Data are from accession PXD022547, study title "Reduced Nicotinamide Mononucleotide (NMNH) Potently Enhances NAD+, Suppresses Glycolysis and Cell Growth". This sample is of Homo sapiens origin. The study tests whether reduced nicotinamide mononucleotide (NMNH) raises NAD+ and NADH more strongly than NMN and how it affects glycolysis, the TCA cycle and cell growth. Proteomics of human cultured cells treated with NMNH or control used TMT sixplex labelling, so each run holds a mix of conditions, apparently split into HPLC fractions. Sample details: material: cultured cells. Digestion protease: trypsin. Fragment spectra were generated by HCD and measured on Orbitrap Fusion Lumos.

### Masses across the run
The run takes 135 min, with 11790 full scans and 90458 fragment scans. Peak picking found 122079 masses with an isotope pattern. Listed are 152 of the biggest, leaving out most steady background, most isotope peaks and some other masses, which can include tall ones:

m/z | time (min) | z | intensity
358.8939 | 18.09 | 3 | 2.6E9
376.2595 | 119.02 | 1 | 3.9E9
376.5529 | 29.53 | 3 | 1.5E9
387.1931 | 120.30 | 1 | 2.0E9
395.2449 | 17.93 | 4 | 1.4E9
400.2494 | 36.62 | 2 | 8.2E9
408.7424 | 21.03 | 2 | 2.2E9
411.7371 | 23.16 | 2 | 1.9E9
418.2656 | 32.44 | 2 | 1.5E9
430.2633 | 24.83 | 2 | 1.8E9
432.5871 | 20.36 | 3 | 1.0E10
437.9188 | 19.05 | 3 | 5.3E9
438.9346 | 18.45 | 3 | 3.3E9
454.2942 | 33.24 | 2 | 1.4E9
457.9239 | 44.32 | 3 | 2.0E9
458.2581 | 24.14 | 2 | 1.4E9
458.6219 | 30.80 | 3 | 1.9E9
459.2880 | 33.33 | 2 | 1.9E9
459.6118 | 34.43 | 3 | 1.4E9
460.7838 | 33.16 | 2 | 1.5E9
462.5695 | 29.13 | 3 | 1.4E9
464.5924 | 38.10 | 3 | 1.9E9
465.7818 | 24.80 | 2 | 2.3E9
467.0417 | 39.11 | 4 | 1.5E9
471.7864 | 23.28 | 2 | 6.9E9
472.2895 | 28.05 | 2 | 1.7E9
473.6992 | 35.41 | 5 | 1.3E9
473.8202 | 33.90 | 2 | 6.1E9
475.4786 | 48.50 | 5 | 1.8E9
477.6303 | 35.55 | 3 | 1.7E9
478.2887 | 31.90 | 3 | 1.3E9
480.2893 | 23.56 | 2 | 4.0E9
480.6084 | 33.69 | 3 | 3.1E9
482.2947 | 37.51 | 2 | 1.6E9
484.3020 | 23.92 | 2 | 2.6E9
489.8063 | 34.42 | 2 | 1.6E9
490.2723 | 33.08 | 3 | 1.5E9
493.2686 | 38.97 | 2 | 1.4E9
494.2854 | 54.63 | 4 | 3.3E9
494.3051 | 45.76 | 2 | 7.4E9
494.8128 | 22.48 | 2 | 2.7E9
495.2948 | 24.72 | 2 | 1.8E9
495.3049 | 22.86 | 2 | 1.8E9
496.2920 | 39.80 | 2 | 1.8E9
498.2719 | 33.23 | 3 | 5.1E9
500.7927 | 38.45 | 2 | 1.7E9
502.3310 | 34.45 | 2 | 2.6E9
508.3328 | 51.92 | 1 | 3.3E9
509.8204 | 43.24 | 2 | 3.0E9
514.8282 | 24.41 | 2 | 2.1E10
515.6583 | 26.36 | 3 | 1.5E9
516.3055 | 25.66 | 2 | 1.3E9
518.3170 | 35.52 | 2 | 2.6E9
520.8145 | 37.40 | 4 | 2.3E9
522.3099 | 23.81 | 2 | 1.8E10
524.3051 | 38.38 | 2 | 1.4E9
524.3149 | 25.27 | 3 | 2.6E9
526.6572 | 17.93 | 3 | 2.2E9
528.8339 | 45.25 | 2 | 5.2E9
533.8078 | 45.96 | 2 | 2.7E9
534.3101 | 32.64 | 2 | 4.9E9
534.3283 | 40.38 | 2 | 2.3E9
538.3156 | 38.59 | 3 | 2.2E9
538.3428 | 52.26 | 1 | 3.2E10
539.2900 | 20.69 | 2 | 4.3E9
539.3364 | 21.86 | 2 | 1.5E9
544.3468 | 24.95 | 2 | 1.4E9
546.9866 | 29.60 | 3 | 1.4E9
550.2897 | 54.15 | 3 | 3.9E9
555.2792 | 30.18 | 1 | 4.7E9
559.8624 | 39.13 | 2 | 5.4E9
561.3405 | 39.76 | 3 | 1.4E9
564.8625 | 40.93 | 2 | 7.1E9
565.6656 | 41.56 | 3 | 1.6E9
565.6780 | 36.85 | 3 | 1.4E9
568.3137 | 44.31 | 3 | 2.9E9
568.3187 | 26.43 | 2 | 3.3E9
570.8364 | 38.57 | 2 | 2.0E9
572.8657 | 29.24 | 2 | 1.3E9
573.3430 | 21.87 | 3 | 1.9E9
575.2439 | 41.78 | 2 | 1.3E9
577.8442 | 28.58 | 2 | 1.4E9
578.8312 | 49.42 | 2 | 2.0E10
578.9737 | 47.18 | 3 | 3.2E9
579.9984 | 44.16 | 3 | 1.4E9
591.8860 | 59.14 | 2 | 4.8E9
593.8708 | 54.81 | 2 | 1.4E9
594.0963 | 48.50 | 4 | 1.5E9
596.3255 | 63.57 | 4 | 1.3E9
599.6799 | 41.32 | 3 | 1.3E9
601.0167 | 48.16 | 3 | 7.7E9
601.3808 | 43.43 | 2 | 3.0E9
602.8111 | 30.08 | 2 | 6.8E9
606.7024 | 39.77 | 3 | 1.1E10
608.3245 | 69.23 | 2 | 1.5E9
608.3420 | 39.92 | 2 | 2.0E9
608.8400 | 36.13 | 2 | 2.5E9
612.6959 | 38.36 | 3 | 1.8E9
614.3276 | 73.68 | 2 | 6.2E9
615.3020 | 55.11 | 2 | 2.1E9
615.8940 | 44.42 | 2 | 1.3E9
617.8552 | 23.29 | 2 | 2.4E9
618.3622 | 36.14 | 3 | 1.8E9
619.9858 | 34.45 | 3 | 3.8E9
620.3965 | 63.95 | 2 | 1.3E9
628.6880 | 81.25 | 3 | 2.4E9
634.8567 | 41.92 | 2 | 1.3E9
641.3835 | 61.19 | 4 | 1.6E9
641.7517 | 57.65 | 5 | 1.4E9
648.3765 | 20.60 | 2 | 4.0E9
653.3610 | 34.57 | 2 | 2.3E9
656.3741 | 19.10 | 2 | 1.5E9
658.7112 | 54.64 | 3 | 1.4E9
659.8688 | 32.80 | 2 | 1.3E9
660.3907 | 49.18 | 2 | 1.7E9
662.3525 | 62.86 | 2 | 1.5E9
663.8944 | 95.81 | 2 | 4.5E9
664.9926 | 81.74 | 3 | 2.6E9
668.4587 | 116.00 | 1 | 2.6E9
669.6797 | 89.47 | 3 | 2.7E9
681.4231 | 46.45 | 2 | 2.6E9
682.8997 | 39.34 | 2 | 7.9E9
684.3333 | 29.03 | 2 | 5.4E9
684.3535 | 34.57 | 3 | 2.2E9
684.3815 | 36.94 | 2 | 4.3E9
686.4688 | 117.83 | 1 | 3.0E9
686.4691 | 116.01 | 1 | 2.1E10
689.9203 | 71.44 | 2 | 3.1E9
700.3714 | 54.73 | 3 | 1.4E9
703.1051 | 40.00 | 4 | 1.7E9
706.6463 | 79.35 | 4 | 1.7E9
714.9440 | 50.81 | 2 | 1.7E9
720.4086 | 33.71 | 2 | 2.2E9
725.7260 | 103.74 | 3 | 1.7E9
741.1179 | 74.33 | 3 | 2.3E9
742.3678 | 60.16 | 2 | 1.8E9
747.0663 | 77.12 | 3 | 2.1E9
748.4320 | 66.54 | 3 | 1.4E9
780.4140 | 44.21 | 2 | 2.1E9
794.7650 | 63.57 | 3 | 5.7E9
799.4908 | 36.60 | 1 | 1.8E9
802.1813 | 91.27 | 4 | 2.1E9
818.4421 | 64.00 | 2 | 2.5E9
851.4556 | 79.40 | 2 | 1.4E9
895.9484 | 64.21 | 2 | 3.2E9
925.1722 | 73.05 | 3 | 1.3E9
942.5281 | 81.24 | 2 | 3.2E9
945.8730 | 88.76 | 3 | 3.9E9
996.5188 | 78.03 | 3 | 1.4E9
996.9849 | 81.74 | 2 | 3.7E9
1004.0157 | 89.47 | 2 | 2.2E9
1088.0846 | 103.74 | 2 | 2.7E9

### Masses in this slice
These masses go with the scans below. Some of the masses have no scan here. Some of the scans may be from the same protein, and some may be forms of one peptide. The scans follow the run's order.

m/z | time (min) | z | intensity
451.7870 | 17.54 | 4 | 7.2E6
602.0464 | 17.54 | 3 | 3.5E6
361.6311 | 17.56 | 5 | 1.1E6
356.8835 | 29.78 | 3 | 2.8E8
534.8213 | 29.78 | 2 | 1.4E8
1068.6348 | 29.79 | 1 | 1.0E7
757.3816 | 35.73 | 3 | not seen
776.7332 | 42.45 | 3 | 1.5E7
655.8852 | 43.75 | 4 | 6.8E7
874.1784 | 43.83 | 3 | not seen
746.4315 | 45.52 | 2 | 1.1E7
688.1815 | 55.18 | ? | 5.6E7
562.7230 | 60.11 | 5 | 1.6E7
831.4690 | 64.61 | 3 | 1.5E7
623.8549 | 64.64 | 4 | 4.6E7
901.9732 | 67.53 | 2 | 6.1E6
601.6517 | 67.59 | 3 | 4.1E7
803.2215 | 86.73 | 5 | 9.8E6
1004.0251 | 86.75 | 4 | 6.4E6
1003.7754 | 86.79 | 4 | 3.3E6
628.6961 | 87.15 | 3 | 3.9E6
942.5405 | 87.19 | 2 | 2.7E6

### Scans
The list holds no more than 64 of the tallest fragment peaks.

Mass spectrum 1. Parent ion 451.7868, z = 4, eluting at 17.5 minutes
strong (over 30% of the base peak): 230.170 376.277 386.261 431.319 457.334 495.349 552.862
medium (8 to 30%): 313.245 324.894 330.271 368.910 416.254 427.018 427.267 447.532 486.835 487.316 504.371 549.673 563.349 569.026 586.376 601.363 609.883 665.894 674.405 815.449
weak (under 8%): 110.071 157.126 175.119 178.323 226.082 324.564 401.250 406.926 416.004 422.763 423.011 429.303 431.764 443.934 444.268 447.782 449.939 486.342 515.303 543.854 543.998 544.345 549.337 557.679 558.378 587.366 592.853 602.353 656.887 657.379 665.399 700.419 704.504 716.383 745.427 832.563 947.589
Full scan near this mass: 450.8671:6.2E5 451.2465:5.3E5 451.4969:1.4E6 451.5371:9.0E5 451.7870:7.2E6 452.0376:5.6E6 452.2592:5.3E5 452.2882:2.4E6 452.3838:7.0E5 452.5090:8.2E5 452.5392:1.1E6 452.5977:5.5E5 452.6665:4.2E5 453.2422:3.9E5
Fragment assignments: 376.277 y1, 609.883 y7^2+, 406.926 y7^3+, 674.405 y8^2+, 449.939 y8^3+, 569.026 y9^3+, 427.018 y9^4+, 457.334 b2, 586.376 b3, 544.345 b6^2+, 601.363 b7^2+, 401.250 b7^3+, 700.419 y4-17, 665.399 y8-18^2+, 665.894 y8-17^2+, 592.853 b7-17^2+, 558.378 a3, 447.532 p-17^4+, 230.170 intact tag, 427.267 y9^4+ isotope, 447.782 p-17^4+ isotope
What it could be:
1. VK[+229.1629]EK[+229.1629]GSNNLK[+229.1629], 99%
From: Elongin-A (ELOA, Q14241)

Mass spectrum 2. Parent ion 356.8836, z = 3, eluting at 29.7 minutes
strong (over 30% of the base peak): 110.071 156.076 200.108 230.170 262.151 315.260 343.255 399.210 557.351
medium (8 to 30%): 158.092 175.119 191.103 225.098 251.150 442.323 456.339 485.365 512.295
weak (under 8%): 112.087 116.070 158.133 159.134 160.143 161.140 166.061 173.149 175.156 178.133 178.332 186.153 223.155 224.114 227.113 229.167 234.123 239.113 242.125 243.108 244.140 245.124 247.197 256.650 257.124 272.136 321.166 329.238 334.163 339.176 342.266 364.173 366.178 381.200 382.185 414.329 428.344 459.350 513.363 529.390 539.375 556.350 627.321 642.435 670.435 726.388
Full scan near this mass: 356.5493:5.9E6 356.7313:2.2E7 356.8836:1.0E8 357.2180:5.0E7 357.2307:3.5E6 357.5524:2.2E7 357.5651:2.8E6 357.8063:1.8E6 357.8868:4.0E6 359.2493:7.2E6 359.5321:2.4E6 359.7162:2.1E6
Fragment assignments: 175.119 y1, 262.151 y2, 399.210 y3, 200.108 y3^2+, 512.295 y4, 256.650 y4^2+, 627.321 y5, 726.388 y6, 343.255 b1, 442.323 b2, 557.351 b3, 670.435 b4, 158.092 y1-17, 244.140 y2-18, 245.124 y2-17, 381.200 y3-18, 382.185 y3-17, 191.103 y3-18^2+, 315.260 a1, 414.329 a2, 642.435 a4, 223.155 LH-28 internal, 225.098 HS internal, 251.150 LH internal, 366.178 DLH internal, 110.071 immonium H, 112.087 immonium R-17, 230.170 intact tag
What it could be:
1. [+229.1629]-IVDLHSR, 99%
From: DNA replication licensing factor MCM6 (MCM6, Q14566)

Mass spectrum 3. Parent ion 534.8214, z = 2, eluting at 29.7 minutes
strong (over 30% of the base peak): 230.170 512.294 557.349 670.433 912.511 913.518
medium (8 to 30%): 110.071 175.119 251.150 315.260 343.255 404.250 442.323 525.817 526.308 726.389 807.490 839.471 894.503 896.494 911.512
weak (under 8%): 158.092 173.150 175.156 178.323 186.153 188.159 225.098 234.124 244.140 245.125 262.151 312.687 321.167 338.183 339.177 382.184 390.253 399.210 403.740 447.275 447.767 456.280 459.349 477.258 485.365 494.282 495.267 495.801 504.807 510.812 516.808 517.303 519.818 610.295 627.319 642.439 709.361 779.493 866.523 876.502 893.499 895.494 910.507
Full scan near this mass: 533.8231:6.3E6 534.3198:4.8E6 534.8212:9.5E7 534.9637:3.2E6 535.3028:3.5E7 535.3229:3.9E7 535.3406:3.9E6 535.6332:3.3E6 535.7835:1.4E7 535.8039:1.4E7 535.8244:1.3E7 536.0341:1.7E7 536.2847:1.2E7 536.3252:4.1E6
The same neutral mass as scan 2, at another charge and at about the same time. Recurring here: scan 2's b3, b4, y1, y2, y3, y4, y5 and y6.
Fragment assignments: 175.119 y1, 262.151 y2, 399.210 y3, 512.294 y4, 627.319 y5, 726.389 y6, 343.255 b1, 442.323 b2, 557.349 b3, 670.433 b4, 807.490 b5, 404.250 b5^2+, 447.767 b6^2+, 158.092 y1-17, 244.140 y2-18, 245.125 y2-17, 382.184 y3-17, 494.282 y4-18, 495.267 y4-17, 610.295 y5-17, 709.361 y6-17, 315.260 a1, 642.439 a4, 779.493 a5, 525.817 p-18^2+, 526.308 p-17^2+, 225.098 HS internal, 251.150 LH internal, 338.183 LHS internal, 110.071 immonium H, 230.170 intact tag
What it could be:
1. [+229.1629]-IVDLHSR, 99%
From: DNA replication licensing factor MCM6 (MCM6, Q14566)

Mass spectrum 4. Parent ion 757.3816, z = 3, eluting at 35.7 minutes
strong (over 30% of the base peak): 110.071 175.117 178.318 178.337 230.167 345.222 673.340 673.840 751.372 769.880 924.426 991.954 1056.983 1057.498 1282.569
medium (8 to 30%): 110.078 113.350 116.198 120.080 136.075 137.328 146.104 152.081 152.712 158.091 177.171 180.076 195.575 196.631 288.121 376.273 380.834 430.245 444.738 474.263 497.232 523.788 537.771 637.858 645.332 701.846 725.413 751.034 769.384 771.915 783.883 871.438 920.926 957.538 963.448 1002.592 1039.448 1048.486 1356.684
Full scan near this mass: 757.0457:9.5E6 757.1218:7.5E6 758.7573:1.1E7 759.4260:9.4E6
Fragment assignments: 175.117 y1, 345.222 y3, 474.263 y4, 924.426 y8, 1039.448 y9, 1282.569 y12, 769.384 y14^2+, 430.245 b2, 645.332 b4, 444.738 b6^2+, 673.340 b11^2+, 701.846 b12^2+, 158.091 y1-17, 871.438 b6-17, 751.034 p-18^3+, 751.372 p-17^3+, 136.075 immonium Y, 230.167 intact tag, 673.840 b11^2+ isotope, 769.880 y14^2+ isotope
What it could be:
1. [+229.1629]-AETNSRVSGVDGYETEGIR at M+1, 99%
From: DNA replication licensing factor MCM6 (MCM6, Q14566)

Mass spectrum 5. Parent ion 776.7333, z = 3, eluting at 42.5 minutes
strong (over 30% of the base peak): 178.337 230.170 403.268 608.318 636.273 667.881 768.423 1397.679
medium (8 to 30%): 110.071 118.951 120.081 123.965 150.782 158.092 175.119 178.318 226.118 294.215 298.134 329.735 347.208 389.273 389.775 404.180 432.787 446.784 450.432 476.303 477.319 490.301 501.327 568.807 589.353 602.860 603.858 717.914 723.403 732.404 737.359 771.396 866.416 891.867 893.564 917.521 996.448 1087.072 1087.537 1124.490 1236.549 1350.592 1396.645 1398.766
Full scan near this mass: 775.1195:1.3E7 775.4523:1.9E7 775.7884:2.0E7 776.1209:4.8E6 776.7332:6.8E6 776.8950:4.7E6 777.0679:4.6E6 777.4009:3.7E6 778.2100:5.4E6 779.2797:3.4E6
Fragment assignments: 175.119 y1, 608.318 y6, 737.359 y7, 866.416 y8, 1124.490 y10, 294.215 b1^2+, 329.735 b2^2+, 403.268 b3^2+, 446.784 b4^2+, 490.301 b5^2+, 602.860 b7^2+, 158.092 y1-17, 120.081 immonium F, 230.170 intact tag
What it could be:
1. [+229.1629]-K[+229.1629]AFSSPQEEEEAGFTGR, 99%
From: Elongin-A (ELOA, Q14241)

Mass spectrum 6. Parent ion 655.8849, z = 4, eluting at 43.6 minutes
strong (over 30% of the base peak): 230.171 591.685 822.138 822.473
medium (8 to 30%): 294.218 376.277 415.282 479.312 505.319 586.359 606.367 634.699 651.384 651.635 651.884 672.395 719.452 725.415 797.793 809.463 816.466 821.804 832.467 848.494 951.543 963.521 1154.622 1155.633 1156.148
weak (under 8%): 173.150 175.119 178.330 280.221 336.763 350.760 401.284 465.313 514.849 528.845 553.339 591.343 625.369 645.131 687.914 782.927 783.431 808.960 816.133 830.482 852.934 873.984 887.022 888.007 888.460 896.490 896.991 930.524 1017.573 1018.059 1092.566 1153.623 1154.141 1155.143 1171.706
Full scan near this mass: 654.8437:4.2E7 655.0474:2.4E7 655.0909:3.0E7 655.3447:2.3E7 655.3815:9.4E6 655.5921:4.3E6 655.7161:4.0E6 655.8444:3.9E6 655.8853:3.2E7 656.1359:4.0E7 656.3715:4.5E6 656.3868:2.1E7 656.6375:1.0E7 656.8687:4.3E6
Fragment assignments: 376.277 y1, 505.319 y2, 606.367 y3, 719.452 y4, 848.494 y5, 963.521 y6, 1092.566 y7, 725.415 y8^2+, 782.927 y9^2+, 832.467 y10^2+, 896.490 y11^2+, 294.218 b1^2+, 350.760 b2^2+, 415.282 b3^2+, 479.312 b4^2+, 528.845 b5^2+, 1171.706 b6, 586.359 b6^2+, 553.339 b8^3+, 887.022 b9^2+, 591.685 b9^3+, 951.543 b10^2+, 634.699 b10^3+, 672.395 b11^3+, 830.482 y5-18, 651.384 p-18^4+, 651.635 p-17^4+, 230.171 intact tag, 651.884 p-17^4+ isotope, 783.431 y9^2+ isotope, 896.991 y11^2+ isotope
What it could be:
1. [+229.1629]-K[+229.1629]IEQVDK[+229.1629]EDEITEK[+229.1629], 99%
From: Nucleolar protein 58 (NOP58, Q9Y2X3)

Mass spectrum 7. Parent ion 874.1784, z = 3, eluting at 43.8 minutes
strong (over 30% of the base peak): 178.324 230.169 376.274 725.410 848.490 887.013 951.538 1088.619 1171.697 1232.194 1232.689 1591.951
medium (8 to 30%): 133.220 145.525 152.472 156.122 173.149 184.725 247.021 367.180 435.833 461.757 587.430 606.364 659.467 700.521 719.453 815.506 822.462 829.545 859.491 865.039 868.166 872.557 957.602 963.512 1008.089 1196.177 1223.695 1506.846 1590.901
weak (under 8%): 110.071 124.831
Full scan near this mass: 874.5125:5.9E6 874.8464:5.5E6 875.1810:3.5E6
Same neutral mass as scan 6, in a different charge state and at about the same time. Shared peaks include scan 6's b9^2+, b10^2+, y1, y3, y4, y5, y6 and y8^2+.
Fragment assignments: 376.274 y1, 606.364 y3, 719.453 y4, 848.490 y5, 963.512 y6, 725.410 y8^2+, 587.430 b1, 700.521 b2, 829.545 b3, 957.602 b4, 1171.697 b6, 887.013 b9^2+, 951.538 b10^2+, 1008.089 b11^2+, 868.166 p-18^3+, 230.169 intact tag
What it could be:
1. [+229.1629]-K[+229.1629]IEQVDK[+229.1629]EDEITEK[+229.1629], 99%
From: Nucleolar protein 58 (NOP58, Q9Y2X3)

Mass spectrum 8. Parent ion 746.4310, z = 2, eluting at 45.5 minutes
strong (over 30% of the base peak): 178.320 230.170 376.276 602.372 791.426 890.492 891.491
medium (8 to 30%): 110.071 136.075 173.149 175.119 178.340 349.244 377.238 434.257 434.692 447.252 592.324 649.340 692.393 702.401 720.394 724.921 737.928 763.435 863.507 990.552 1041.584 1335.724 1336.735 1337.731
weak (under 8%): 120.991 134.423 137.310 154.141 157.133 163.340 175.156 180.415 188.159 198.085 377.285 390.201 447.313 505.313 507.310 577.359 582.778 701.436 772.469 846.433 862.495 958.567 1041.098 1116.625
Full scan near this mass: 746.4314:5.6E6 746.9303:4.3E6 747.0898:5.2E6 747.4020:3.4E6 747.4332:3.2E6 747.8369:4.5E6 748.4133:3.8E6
Fragment assignments: 376.276 y1, 505.313 y2, 602.372 y3, 701.436 y4, 772.469 y5, 377.238 b1, 434.257 b2, 592.324 b4, 649.340 b5, 720.394 b6, 791.426 b7, 890.492 b8, 1041.584 y9-17, 349.244 a1, 507.310 a3, 692.393 a6, 862.495 a8, 737.928 p-17^2+, 230.170 intact tag, 891.491 b8 isotope
What it could be:
1. [+229.1629]-FGTGGAAVPEK[+229.1629], 99%
From: Elongin-A (ELOA, Q14241)

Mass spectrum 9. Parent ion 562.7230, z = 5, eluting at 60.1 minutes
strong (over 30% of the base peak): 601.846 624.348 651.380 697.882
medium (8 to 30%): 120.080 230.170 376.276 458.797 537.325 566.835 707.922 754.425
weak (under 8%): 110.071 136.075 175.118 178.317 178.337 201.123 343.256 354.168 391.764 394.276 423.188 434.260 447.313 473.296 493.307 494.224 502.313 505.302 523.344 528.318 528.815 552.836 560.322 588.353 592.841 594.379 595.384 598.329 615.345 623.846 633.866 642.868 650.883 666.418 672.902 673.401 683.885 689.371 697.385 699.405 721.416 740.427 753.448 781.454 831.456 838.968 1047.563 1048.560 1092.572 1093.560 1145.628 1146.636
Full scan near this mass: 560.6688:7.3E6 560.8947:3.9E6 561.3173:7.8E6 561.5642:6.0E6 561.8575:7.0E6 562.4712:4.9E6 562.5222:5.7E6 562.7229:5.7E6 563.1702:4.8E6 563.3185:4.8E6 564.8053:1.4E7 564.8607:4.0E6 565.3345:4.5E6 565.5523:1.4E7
Fragment assignments: 175.118 y1, 391.764 y4^2+, 473.296 y5^2+, 537.325 y6^2+, 601.846 y7^2+, 651.380 y8^2+, 707.922 y9^2+, 781.454 y10^2+, 838.968 y11^2+, 343.256 b1, 394.276 b3^2+, 458.797 b4^2+, 502.313 b5^2+, 566.835 b6^2+, 624.348 b7^2+, 697.882 b8^2+, 754.425 b9^2+, 528.815 y6-17^2+, 592.841 y7-18^2+, 642.868 y8-17^2+, 699.405 y9-17^2+, 493.307 b5-18^2+, 615.345 b7-18^2+, 689.371 b8-17^2+, 110.071 immonium H, 120.080 immonium F, 136.075 immonium Y, 230.170 intact tag
What it could be:
1. [+229.1629]-ISK[+229.1629]ESEDFIVEQYK[+229.1629]HLR at M+1, 99%
From: DNA replication licensing factor MCM6 (MCM6, Q14566)

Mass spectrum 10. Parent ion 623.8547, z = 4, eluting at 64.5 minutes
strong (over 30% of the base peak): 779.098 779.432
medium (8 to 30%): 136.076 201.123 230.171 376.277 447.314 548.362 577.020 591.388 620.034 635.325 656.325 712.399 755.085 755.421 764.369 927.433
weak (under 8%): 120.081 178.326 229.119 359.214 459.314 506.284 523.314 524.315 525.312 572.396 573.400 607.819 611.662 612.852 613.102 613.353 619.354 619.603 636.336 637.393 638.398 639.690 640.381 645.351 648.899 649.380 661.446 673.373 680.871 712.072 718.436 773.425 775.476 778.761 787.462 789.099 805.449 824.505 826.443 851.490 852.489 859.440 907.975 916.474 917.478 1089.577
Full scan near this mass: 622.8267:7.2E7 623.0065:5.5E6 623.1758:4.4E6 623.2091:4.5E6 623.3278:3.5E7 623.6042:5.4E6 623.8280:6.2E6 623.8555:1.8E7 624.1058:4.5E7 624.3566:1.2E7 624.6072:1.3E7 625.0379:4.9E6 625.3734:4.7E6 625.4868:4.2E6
Fragment assignments: 376.277 y1, 447.314 y2, 548.362 y3, 661.446 y4, 824.505 y5, 591.388 y6^2+, 648.899 y7^2+, 577.020 y10^3+, 620.034 y11^3+, 712.072 y13^3+, 359.214 b1, 506.284 b2, 635.325 b3, 764.369 b4, 927.433 b5, 656.325 b8^2+, 718.436 y8-17^2+, 826.443 b9-17^2+, 907.975 b10-17^2+, 619.354 p-18^4+, 619.603 p-17^4+, 120.081 immonium F, 136.076 immonium Y, 230.171 intact tag
What it could be:
1. [+229.1629]-EFEEYIRDK[+229.1629]YITAK[+229.1629], 99%
From: Transcription elongation regulator 1 (TCERG1, O14776)

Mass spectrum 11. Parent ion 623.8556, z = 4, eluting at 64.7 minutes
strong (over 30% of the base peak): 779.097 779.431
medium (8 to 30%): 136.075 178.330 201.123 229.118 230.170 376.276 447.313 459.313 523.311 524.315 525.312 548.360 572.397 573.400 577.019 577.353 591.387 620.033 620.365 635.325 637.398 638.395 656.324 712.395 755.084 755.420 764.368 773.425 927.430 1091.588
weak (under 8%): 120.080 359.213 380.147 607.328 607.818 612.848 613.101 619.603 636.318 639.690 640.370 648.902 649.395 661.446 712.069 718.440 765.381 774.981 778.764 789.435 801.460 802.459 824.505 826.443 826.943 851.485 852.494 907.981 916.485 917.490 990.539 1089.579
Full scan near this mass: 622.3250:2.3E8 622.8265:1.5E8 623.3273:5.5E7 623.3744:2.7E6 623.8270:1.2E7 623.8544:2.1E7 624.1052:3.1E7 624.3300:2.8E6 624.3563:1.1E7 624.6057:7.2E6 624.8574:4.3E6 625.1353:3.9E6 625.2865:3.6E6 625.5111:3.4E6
Same precursor as scan 10 and at about the same time. The peaks in common include scan 10's y3, y4, y5, y6^2+, y7^2+, y10^3+, y11^3+ and y13^3+.
Fragment assignments: 376.276 y1, 447.313 y2, 548.360 y3, 661.446 y4, 824.505 y5, 591.387 y6^2+, 648.902 y7^2+, 577.019 y10^3+, 620.033 y11^3+, 712.069 y13^3+, 359.213 b1, 635.325 b3, 764.368 b4, 927.430 b5, 656.324 b8^2+, 916.485 b10^2+, 718.440 y8-17^2+, 774.981 y9-17^2+, 826.443 b9-17^2+, 607.328 a3, 619.603 p-17^4+, 120.080 immonium F, 136.075 immonium Y, 230.170 intact tag, 577.353 y10^3+ isotope, 620.365 y11^3+ isotope, 826.943 b9-17^2+ isotope
What it could be:
1. [+229.1629]-EFEEYIRDK[+229.1629]YITAK[+229.1629], 99%
From: Transcription elongation regulator 1 (TCERG1, O14776)

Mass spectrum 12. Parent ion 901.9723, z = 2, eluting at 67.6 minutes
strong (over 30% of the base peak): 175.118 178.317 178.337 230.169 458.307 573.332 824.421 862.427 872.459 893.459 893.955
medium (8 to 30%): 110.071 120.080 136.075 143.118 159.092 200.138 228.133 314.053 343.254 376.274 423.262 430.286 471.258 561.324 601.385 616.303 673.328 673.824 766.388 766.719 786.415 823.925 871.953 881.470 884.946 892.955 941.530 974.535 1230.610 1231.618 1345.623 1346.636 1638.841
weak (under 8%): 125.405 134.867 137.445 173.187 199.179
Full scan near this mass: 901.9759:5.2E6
Fragment assignments: 175.118 y1, 458.307 y4, 573.332 y5, 941.530 y8, 471.258 y8^2+, 343.254 b1, 430.286 b2, 561.324 b3, 862.427 b5, 1230.610 b8, 1345.623 b9, 673.328 b9^2+, 786.415 b11^2+, 892.955 p-18^2+, 893.459 p-17^2+, 159.092 immonium W, 230.169 intact tag, 673.824 b9^2+ isotope, 893.955 p-17^2+ isotope, 1231.618 b8 isotope, 1346.636 b9 isotope
What it could be:
1. [+229.1629]-LSMWDRPDDLIGR, 99%
From: Transcription elongation regulator 1 (TCERG1, O14776)

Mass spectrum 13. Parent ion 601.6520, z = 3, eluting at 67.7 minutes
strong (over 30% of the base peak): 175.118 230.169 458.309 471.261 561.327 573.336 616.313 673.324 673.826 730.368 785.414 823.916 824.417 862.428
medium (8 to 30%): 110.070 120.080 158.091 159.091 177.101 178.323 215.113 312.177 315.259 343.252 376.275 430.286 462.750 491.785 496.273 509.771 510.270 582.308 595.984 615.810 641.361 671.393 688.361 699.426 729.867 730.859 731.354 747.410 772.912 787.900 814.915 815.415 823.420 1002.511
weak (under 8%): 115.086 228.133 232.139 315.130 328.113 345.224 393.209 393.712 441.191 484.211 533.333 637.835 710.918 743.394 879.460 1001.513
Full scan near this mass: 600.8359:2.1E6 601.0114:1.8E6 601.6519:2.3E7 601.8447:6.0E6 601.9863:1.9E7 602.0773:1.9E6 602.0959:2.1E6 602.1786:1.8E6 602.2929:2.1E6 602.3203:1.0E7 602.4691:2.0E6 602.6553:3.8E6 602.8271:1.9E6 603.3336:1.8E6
The same neutral mass as scan 12, at another charge and at about the same time. The peaks in common include that scan's b2, b3, b5, b9^2+, y1, y4, y5 and y8^2+.
Fragment assignments: 175.118 y1, 232.139 y2, 345.224 y3, 458.309 y4, 573.336 y5, 688.361 y6, 785.414 y7, 393.209 y7^2+, 471.261 y8^2+, 730.859 y12^2+, 343.252 b1, 430.286 b2, 561.327 b3, 747.410 b4, 862.428 b5, 509.771 b6^2+, 615.810 b8^2+, 673.324 b9^2+, 729.867 b10^2+, 814.915 b12^2+, 158.091 y1-17, 215.113 y2-17, 462.750 y8-17^2+, 1001.513 b6-17, 315.259 a1, 533.333 a3, 328.113 PDD internal, 484.211 DRPD internal, 159.091 immonium W, 230.169 intact tag, 510.270 b6^2+ isotope, 616.313 b8^2+ isotope, 673.826 b9^2+ isotope, 730.368 b10^2+ isotope, 731.354 y12^2+ isotope, 815.415 b12^2+ isotope, 1002.511 b6-17 isotope
What it could be:
1. [+229.1629]-LSMWDRPDDLIGR, 99%
From: Transcription elongation regulator 1 (TCERG1, O14776)

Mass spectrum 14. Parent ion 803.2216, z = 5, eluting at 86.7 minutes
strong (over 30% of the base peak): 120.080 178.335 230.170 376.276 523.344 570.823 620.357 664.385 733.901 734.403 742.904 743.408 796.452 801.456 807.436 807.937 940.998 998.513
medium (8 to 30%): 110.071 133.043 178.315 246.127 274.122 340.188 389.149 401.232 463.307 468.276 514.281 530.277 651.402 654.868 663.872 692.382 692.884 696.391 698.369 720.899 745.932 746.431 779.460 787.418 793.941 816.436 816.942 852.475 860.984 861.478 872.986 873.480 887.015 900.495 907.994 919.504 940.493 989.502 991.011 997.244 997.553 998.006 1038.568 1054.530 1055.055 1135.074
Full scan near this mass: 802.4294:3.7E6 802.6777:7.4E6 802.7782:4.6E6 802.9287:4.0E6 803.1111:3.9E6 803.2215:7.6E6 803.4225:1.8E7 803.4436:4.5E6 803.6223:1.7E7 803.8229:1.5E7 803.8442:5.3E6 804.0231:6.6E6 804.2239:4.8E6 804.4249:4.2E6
Fragment assignments: 376.276 y1, 523.344 y2, 651.402 y3, 779.460 y4, 696.391 y9^2+, 745.932 y10^2+, 796.452 y11^2+, 940.493 y13^2+, 998.006 y14^2+, 468.276 b2, 801.456 b5, 401.232 b5^2+, 514.281 b7^2+, 570.823 b8^2+, 620.357 b9^2+, 663.872 b10^2+, 692.382 b11^2+, 742.904 b12^2+, 816.436 b13^2+, 872.986 b14^2+, 989.502 y14-17^2+, 654.868 b10-18^2+, 733.901 b12-18^2+, 807.436 b13-18^2+, 246.127 LC[+57.0215]-28 internal, 274.122 LC[+57.0215] internal, 340.188 PEL internal, 389.149 C[+57.0215]LD internal, 110.071 immonium H, 120.080 immonium F, 133.043 immonium C(cam), 230.170 intact tag, 692.884 b11^2+ isotope, 734.403 b12-18^2+ isotope, 743.408 b12^2+ isotope, 746.431 y10^2+ isotope, 807.937 b13-18^2+ isotope, 816.942 b13^2+ isotope, 940.998 y13^2+ isotope, 998.513 y14^2+ isotope
What it could be:
1. [+229.1629]-THPVHPELVSGTFLC[+57.0215]LDC[+57.0215]QTVIRDVEQQFK[+229.1629], 99%
From: DNA replication licensing factor MCM6 (MCM6, Q14566)

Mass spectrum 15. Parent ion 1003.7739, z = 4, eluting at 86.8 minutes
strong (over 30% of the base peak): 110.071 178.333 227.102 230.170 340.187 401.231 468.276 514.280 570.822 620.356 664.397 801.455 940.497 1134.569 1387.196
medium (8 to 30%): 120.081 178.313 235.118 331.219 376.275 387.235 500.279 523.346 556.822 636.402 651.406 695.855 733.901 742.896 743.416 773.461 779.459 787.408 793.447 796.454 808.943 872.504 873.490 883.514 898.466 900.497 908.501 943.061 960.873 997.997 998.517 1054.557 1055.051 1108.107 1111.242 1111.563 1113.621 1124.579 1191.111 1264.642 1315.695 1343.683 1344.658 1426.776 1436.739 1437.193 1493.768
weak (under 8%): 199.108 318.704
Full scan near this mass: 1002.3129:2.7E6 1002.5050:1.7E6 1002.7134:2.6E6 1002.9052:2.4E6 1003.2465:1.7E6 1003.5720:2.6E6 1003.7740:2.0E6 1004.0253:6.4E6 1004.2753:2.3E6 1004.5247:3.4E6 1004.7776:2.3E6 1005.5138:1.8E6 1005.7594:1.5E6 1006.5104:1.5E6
Same neutral mass as scan 14, in a different charge state and at about the same time. The peaks in common include scan 14's b8^2+, b9^2+, y1, y2, y3, y4, y11^2+ and y13^2+.
Fragment assignments: 376.275 y1, 523.346 y2, 651.406 y3, 779.459 y4, 908.501 y5, 796.454 y11^2+, 940.497 y13^2+, 1054.557 y15^2+, 1134.569 y16^2+, 1191.111 y17^2+, 1264.642 y18^2+, 1343.683 y20^2+, 1387.196 y21^2+, 1436.739 y22^2+, 331.219 b1, 468.276 b2, 664.397 b4, 801.455 b5, 401.231 b5^2+, 514.280 b7^2+, 570.822 b8^2+, 620.356 b9^2+, 733.901 b12-18^2+, 636.402 a4, 773.461 a5, 199.108 PE-28 internal, 227.102 PE internal, 235.118 HP internal, 340.187 PEL internal, 110.071 immonium H, 120.081 immonium F, 230.170 intact tag, 1055.051 y15^2+ isotope
What it could be:
1. [+229.1629]-THPVHPELVSGTFLC[+57.0215]LDC[+57.0215]QTVIRDVEQQFK[+229.1629], 99%
From: DNA replication licensing factor MCM6 (MCM6, Q14566)

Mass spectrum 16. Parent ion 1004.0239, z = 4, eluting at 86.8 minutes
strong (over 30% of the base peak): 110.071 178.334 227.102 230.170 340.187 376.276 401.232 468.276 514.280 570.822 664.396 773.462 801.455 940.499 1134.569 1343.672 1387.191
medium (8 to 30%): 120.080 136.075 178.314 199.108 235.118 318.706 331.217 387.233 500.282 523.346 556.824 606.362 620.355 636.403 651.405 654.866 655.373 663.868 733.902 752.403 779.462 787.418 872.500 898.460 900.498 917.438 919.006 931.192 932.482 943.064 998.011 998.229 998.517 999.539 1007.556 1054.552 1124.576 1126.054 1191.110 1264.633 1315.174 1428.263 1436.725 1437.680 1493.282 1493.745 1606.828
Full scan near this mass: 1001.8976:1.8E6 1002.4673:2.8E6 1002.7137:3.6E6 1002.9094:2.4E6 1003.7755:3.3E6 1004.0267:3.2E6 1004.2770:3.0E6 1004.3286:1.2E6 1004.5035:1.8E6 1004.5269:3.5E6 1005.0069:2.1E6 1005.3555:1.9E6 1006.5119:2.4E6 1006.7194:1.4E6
Fragment assignments: 376.276 y1, 523.346 y2, 651.405 y3, 779.462 y4, 940.499 y13^2+, 998.011 y14^2+, 1054.552 y15^2+, 1134.569 y16^2+, 1191.110 y17^2+, 1264.633 y18^2+, 1315.174 y19^2+, 1343.672 y20^2+, 1387.191 y21^2+, 1436.725 y22^2+, 1493.282 y23^2+, 331.217 b1, 468.276 b2, 664.396 b4, 801.455 b5, 401.232 b5^2+, 514.280 b7^2+, 570.822 b8^2+, 620.355 b9^2+, 663.868 b10^2+, 1126.054 y16-17^2+, 654.866 b10-18^2+, 733.902 b12-18^2+, 636.403 a4, 773.462 a5, 199.108 PE-28 internal, 227.102 PE internal, 235.118 HP internal, 340.187 PEL internal, 110.071 immonium H, 120.080 immonium F, 230.170 intact tag, 655.373 b10-18^2+ isotope, 998.517 y14^2+ isotope
What it could be:
1. [+229.1629]-THPVHPELVSGTFLC[+57.0215]LDC[+57.0215]QTVIRDVEQQFK[+229.1629] at M+1, 99%
From: DNA replication licensing factor MCM6 (MCM6, Q14566)

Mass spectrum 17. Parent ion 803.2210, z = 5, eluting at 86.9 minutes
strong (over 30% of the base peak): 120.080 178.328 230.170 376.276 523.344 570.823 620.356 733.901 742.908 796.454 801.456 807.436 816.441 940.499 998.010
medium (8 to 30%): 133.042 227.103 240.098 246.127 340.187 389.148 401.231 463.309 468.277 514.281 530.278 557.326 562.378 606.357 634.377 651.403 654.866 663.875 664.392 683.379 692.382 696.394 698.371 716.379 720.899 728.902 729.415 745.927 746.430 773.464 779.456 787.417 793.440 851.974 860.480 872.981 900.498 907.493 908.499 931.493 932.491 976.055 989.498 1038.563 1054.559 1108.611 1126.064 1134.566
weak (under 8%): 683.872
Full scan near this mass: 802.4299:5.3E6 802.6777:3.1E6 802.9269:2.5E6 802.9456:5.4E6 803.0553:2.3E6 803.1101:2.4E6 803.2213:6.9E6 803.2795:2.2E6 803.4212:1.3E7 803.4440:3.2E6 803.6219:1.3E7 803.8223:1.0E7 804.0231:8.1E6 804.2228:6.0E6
The same neutral mass as scan 15, in a different charge state and at about the same time. The peaks in common include scan 15's y2, y3, y4, y5, y11^2+, y13^2+, y15^2+ and y16^2+.
Fragment assignments: 376.276 y1, 523.344 y2, 651.403 y3, 779.456 y4, 908.499 y5, 696.394 y9^2+, 745.927 y10^2+, 796.454 y11^2+, 860.480 y12^2+, 940.499 y13^2+, 998.010 y14^2+, 1054.559 y15^2+, 1134.566 y16^2+, 468.277 b2, 664.392 b4, 801.456 b5, 401.231 b5^2+, 514.281 b7^2+, 570.823 b8^2+, 620.356 b9^2+, 663.875 b10^2+, 692.382 b11^2+, 742.908 b12^2+, 816.441 b13^2+, 872.981 b14^2+, 634.377 y3-17, 851.974 y12-17^2+, 931.493 y13-18^2+, 989.498 y14-17^2+, 1126.064 y16-17^2+, 654.866 b10-18^2+, 683.379 b11-18^2+, 733.901 b12-18^2+, 807.436 b13-18^2+, 773.464 a5, 227.103 PE internal, 340.187 PEL internal, 389.148 C[+57.0215]LD internal, 120.080 immonium F, 133.042 immonium C(cam), 230.170 intact tag, 746.430 y10^2+ isotope
What it could be:
1. [+229.1629]-THPVHPELVSGTFLC[+57.0215]LDC[+57.0215]QTVIRDVEQQFK[+229.1629], 99%
From: DNA replication licensing factor MCM6 (MCM6, Q14566)

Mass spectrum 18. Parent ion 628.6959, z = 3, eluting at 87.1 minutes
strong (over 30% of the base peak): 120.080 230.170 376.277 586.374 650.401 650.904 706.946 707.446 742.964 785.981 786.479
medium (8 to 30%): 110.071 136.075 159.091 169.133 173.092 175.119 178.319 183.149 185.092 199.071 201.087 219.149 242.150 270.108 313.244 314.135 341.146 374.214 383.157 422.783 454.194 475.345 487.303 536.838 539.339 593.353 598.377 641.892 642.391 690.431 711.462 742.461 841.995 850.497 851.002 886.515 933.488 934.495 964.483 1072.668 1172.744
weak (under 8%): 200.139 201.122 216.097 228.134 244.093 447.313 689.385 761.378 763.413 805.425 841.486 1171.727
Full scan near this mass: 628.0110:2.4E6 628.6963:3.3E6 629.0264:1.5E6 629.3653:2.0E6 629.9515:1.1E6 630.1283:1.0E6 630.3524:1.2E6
Fragment assignments: 175.119 y1, 374.214 y3, 487.303 y4, 422.783 y5^2+, 1072.668 y7, 536.838 y7^2+, 1171.727 y8, 586.374 y8^2+, 650.401 y9^2+, 706.946 y10^2+, 742.461 y11^2+, 785.981 y12^2+, 850.497 y13^2+, 185.092 b2, 314.135 b3, 641.892 y9-17^2+, 841.486 y13-18^2+, 841.995 y13-17^2+, 383.157 b4-18, 454.194 b5-18, 230.170 intact tag, 642.391 y9-17^2+ isotope, 650.904 y9^2+ isotope, 851.002 y13^2+ isotope
What it could be:
1. [+42.0106]-AAESALQVVEK[+229.1629]LQAR, 99%
From: Elongin-A (ELOA, Q14241)

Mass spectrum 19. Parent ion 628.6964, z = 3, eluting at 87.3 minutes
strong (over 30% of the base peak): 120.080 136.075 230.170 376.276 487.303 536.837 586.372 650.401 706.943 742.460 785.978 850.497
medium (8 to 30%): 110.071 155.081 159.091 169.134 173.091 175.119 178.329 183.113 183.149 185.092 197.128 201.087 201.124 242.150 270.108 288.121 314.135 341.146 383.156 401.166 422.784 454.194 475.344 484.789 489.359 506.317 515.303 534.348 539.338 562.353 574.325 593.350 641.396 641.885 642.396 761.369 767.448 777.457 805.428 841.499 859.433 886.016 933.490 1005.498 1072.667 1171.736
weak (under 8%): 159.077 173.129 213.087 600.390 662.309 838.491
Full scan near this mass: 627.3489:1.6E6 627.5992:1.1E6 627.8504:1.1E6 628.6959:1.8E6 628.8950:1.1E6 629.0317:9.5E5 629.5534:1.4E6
Same precursor as scan 18 and at about the same time. Shared peaks include that scan's y7^2+, y8, y8^2+, y9^2+, y10^2+, y11^2+, y12^2+ and y13^2+.
Fragment assignments: 175.119 y1, 487.303 y4, 422.784 y5^2+, 1072.667 y7, 536.837 y7^2+, 1171.736 y8, 586.372 y8^2+, 650.401 y9^2+, 706.943 y10^2+, 742.460 y11^2+, 785.978 y12^2+, 850.497 y13^2+, 886.016 y14^2+, 185.092 b2, 314.135 b3, 401.166 b4, 641.396 y9-18^2+, 641.885 y9-17^2+, 777.457 y12-17^2+, 841.499 y13-18^2+, 383.156 b4-18, 454.194 b5-18, 159.077 SA internal, 173.091 AE-28 internal, 201.087 AE internal, 242.150 LQ internal, 270.108 AES-18 internal, 288.121 AES internal, 600.390 EK[+229.1629]L internal, 230.170 intact tag
What it could be:
1. [+42.0106]-AAESALQVVEK[+229.1629]LQAR, 99%
From: Elongin-A (ELOA, Q14241)

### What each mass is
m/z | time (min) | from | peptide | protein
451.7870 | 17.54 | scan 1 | VK[+229.1629]EK[+229.1629]GSNNLK[+229.1629] | ELOA
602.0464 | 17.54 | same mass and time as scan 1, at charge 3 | VK[+229.1629]EK[+229.1629]GSNNLK[+229.1629] | ELOA
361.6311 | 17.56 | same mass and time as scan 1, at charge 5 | VK[+229.1629]EK[+229.1629]GSNNLK[+229.1629] | ELOA
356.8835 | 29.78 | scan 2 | [+229.1629]-IVDLHSR | MCM6
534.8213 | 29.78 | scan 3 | [+229.1629]-IVDLHSR | MCM6
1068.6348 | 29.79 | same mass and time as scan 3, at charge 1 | [+229.1629]-IVDLHSR | MCM6
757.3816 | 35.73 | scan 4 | [+229.1629]-AETNSRVSGVDGYETEGIR at M+1 | MCM6
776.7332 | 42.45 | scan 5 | [+229.1629]-K[+229.1629]AFSSPQEEEEAGFTGR | ELOA
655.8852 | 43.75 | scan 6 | [+229.1629]-K[+229.1629]IEQVDK[+229.1629]EDEITEK[+229.1629] | NOP58
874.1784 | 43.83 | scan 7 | [+229.1629]-K[+229.1629]IEQVDK[+229.1629]EDEITEK[+229.1629] | NOP58
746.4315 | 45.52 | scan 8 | [+229.1629]-FGTGGAAVPEK[+229.1629] | ELOA
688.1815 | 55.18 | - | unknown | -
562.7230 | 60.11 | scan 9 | [+229.1629]-ISK[+229.1629]ESEDFIVEQYK[+229.1629]HLR at M+1 | MCM6
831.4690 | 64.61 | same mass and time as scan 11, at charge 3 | [+229.1629]-EFEEYIRDK[+229.1629]YITAK[+229.1629] | TCERG1
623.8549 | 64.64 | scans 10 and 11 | [+229.1629]-EFEEYIRDK[+229.1629]YITAK[+229.1629] | TCERG1
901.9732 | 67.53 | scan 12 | [+229.1629]-LSMWDRPDDLIGR | TCERG1
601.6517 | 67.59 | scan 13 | [+229.1629]-LSMWDRPDDLIGR | TCERG1
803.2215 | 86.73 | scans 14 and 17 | [+229.1629]-THPVHPELVSGTFLC[+57.0215]LDC[+57.0215]QTVIRDVEQQFK[+229.1629] | MCM6
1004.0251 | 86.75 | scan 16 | [+229.1629]-THPVHPELVSGTFLC[+57.0215]LDC[+57.0215]QTVIRDVEQQFK[+229.1629] at M+1 | MCM6
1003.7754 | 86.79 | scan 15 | [+229.1629]-THPVHPELVSGTFLC[+57.0215]LDC[+57.0215]QTVIRDVEQQFK[+229.1629] | MCM6
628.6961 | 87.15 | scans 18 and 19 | [+42.0106]-AAESALQVVEK[+229.1629]LQAR | ELOA
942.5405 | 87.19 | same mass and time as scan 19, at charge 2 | [+42.0106]-AAESALQVVEK[+229.1629]LQAR | ELOA

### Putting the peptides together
- Scans 1, 5, 8, 18 and 19: 4 peptides of Elongin-A (ELOA, Q14241). These scans cover residues 2-16, 361-370, 512-528 and 683-693 of its 772 residues.
- Scans 2, 3, 4, 9, 14, 15, 16 and 17: 4 peptides of DNA replication licensing factor MCM6 (MCM6, Q14566). These scans cover residues 144-173, 264-282, 552-558 and 586-602 of its 821 residues.
- Scans 10, 11, 12 and 13: 2 peptides of Transcription elongation regulator 1 (TCERG1, O14776). These scans cover residues 553-565 and 1003-1016 of its 1098 residues.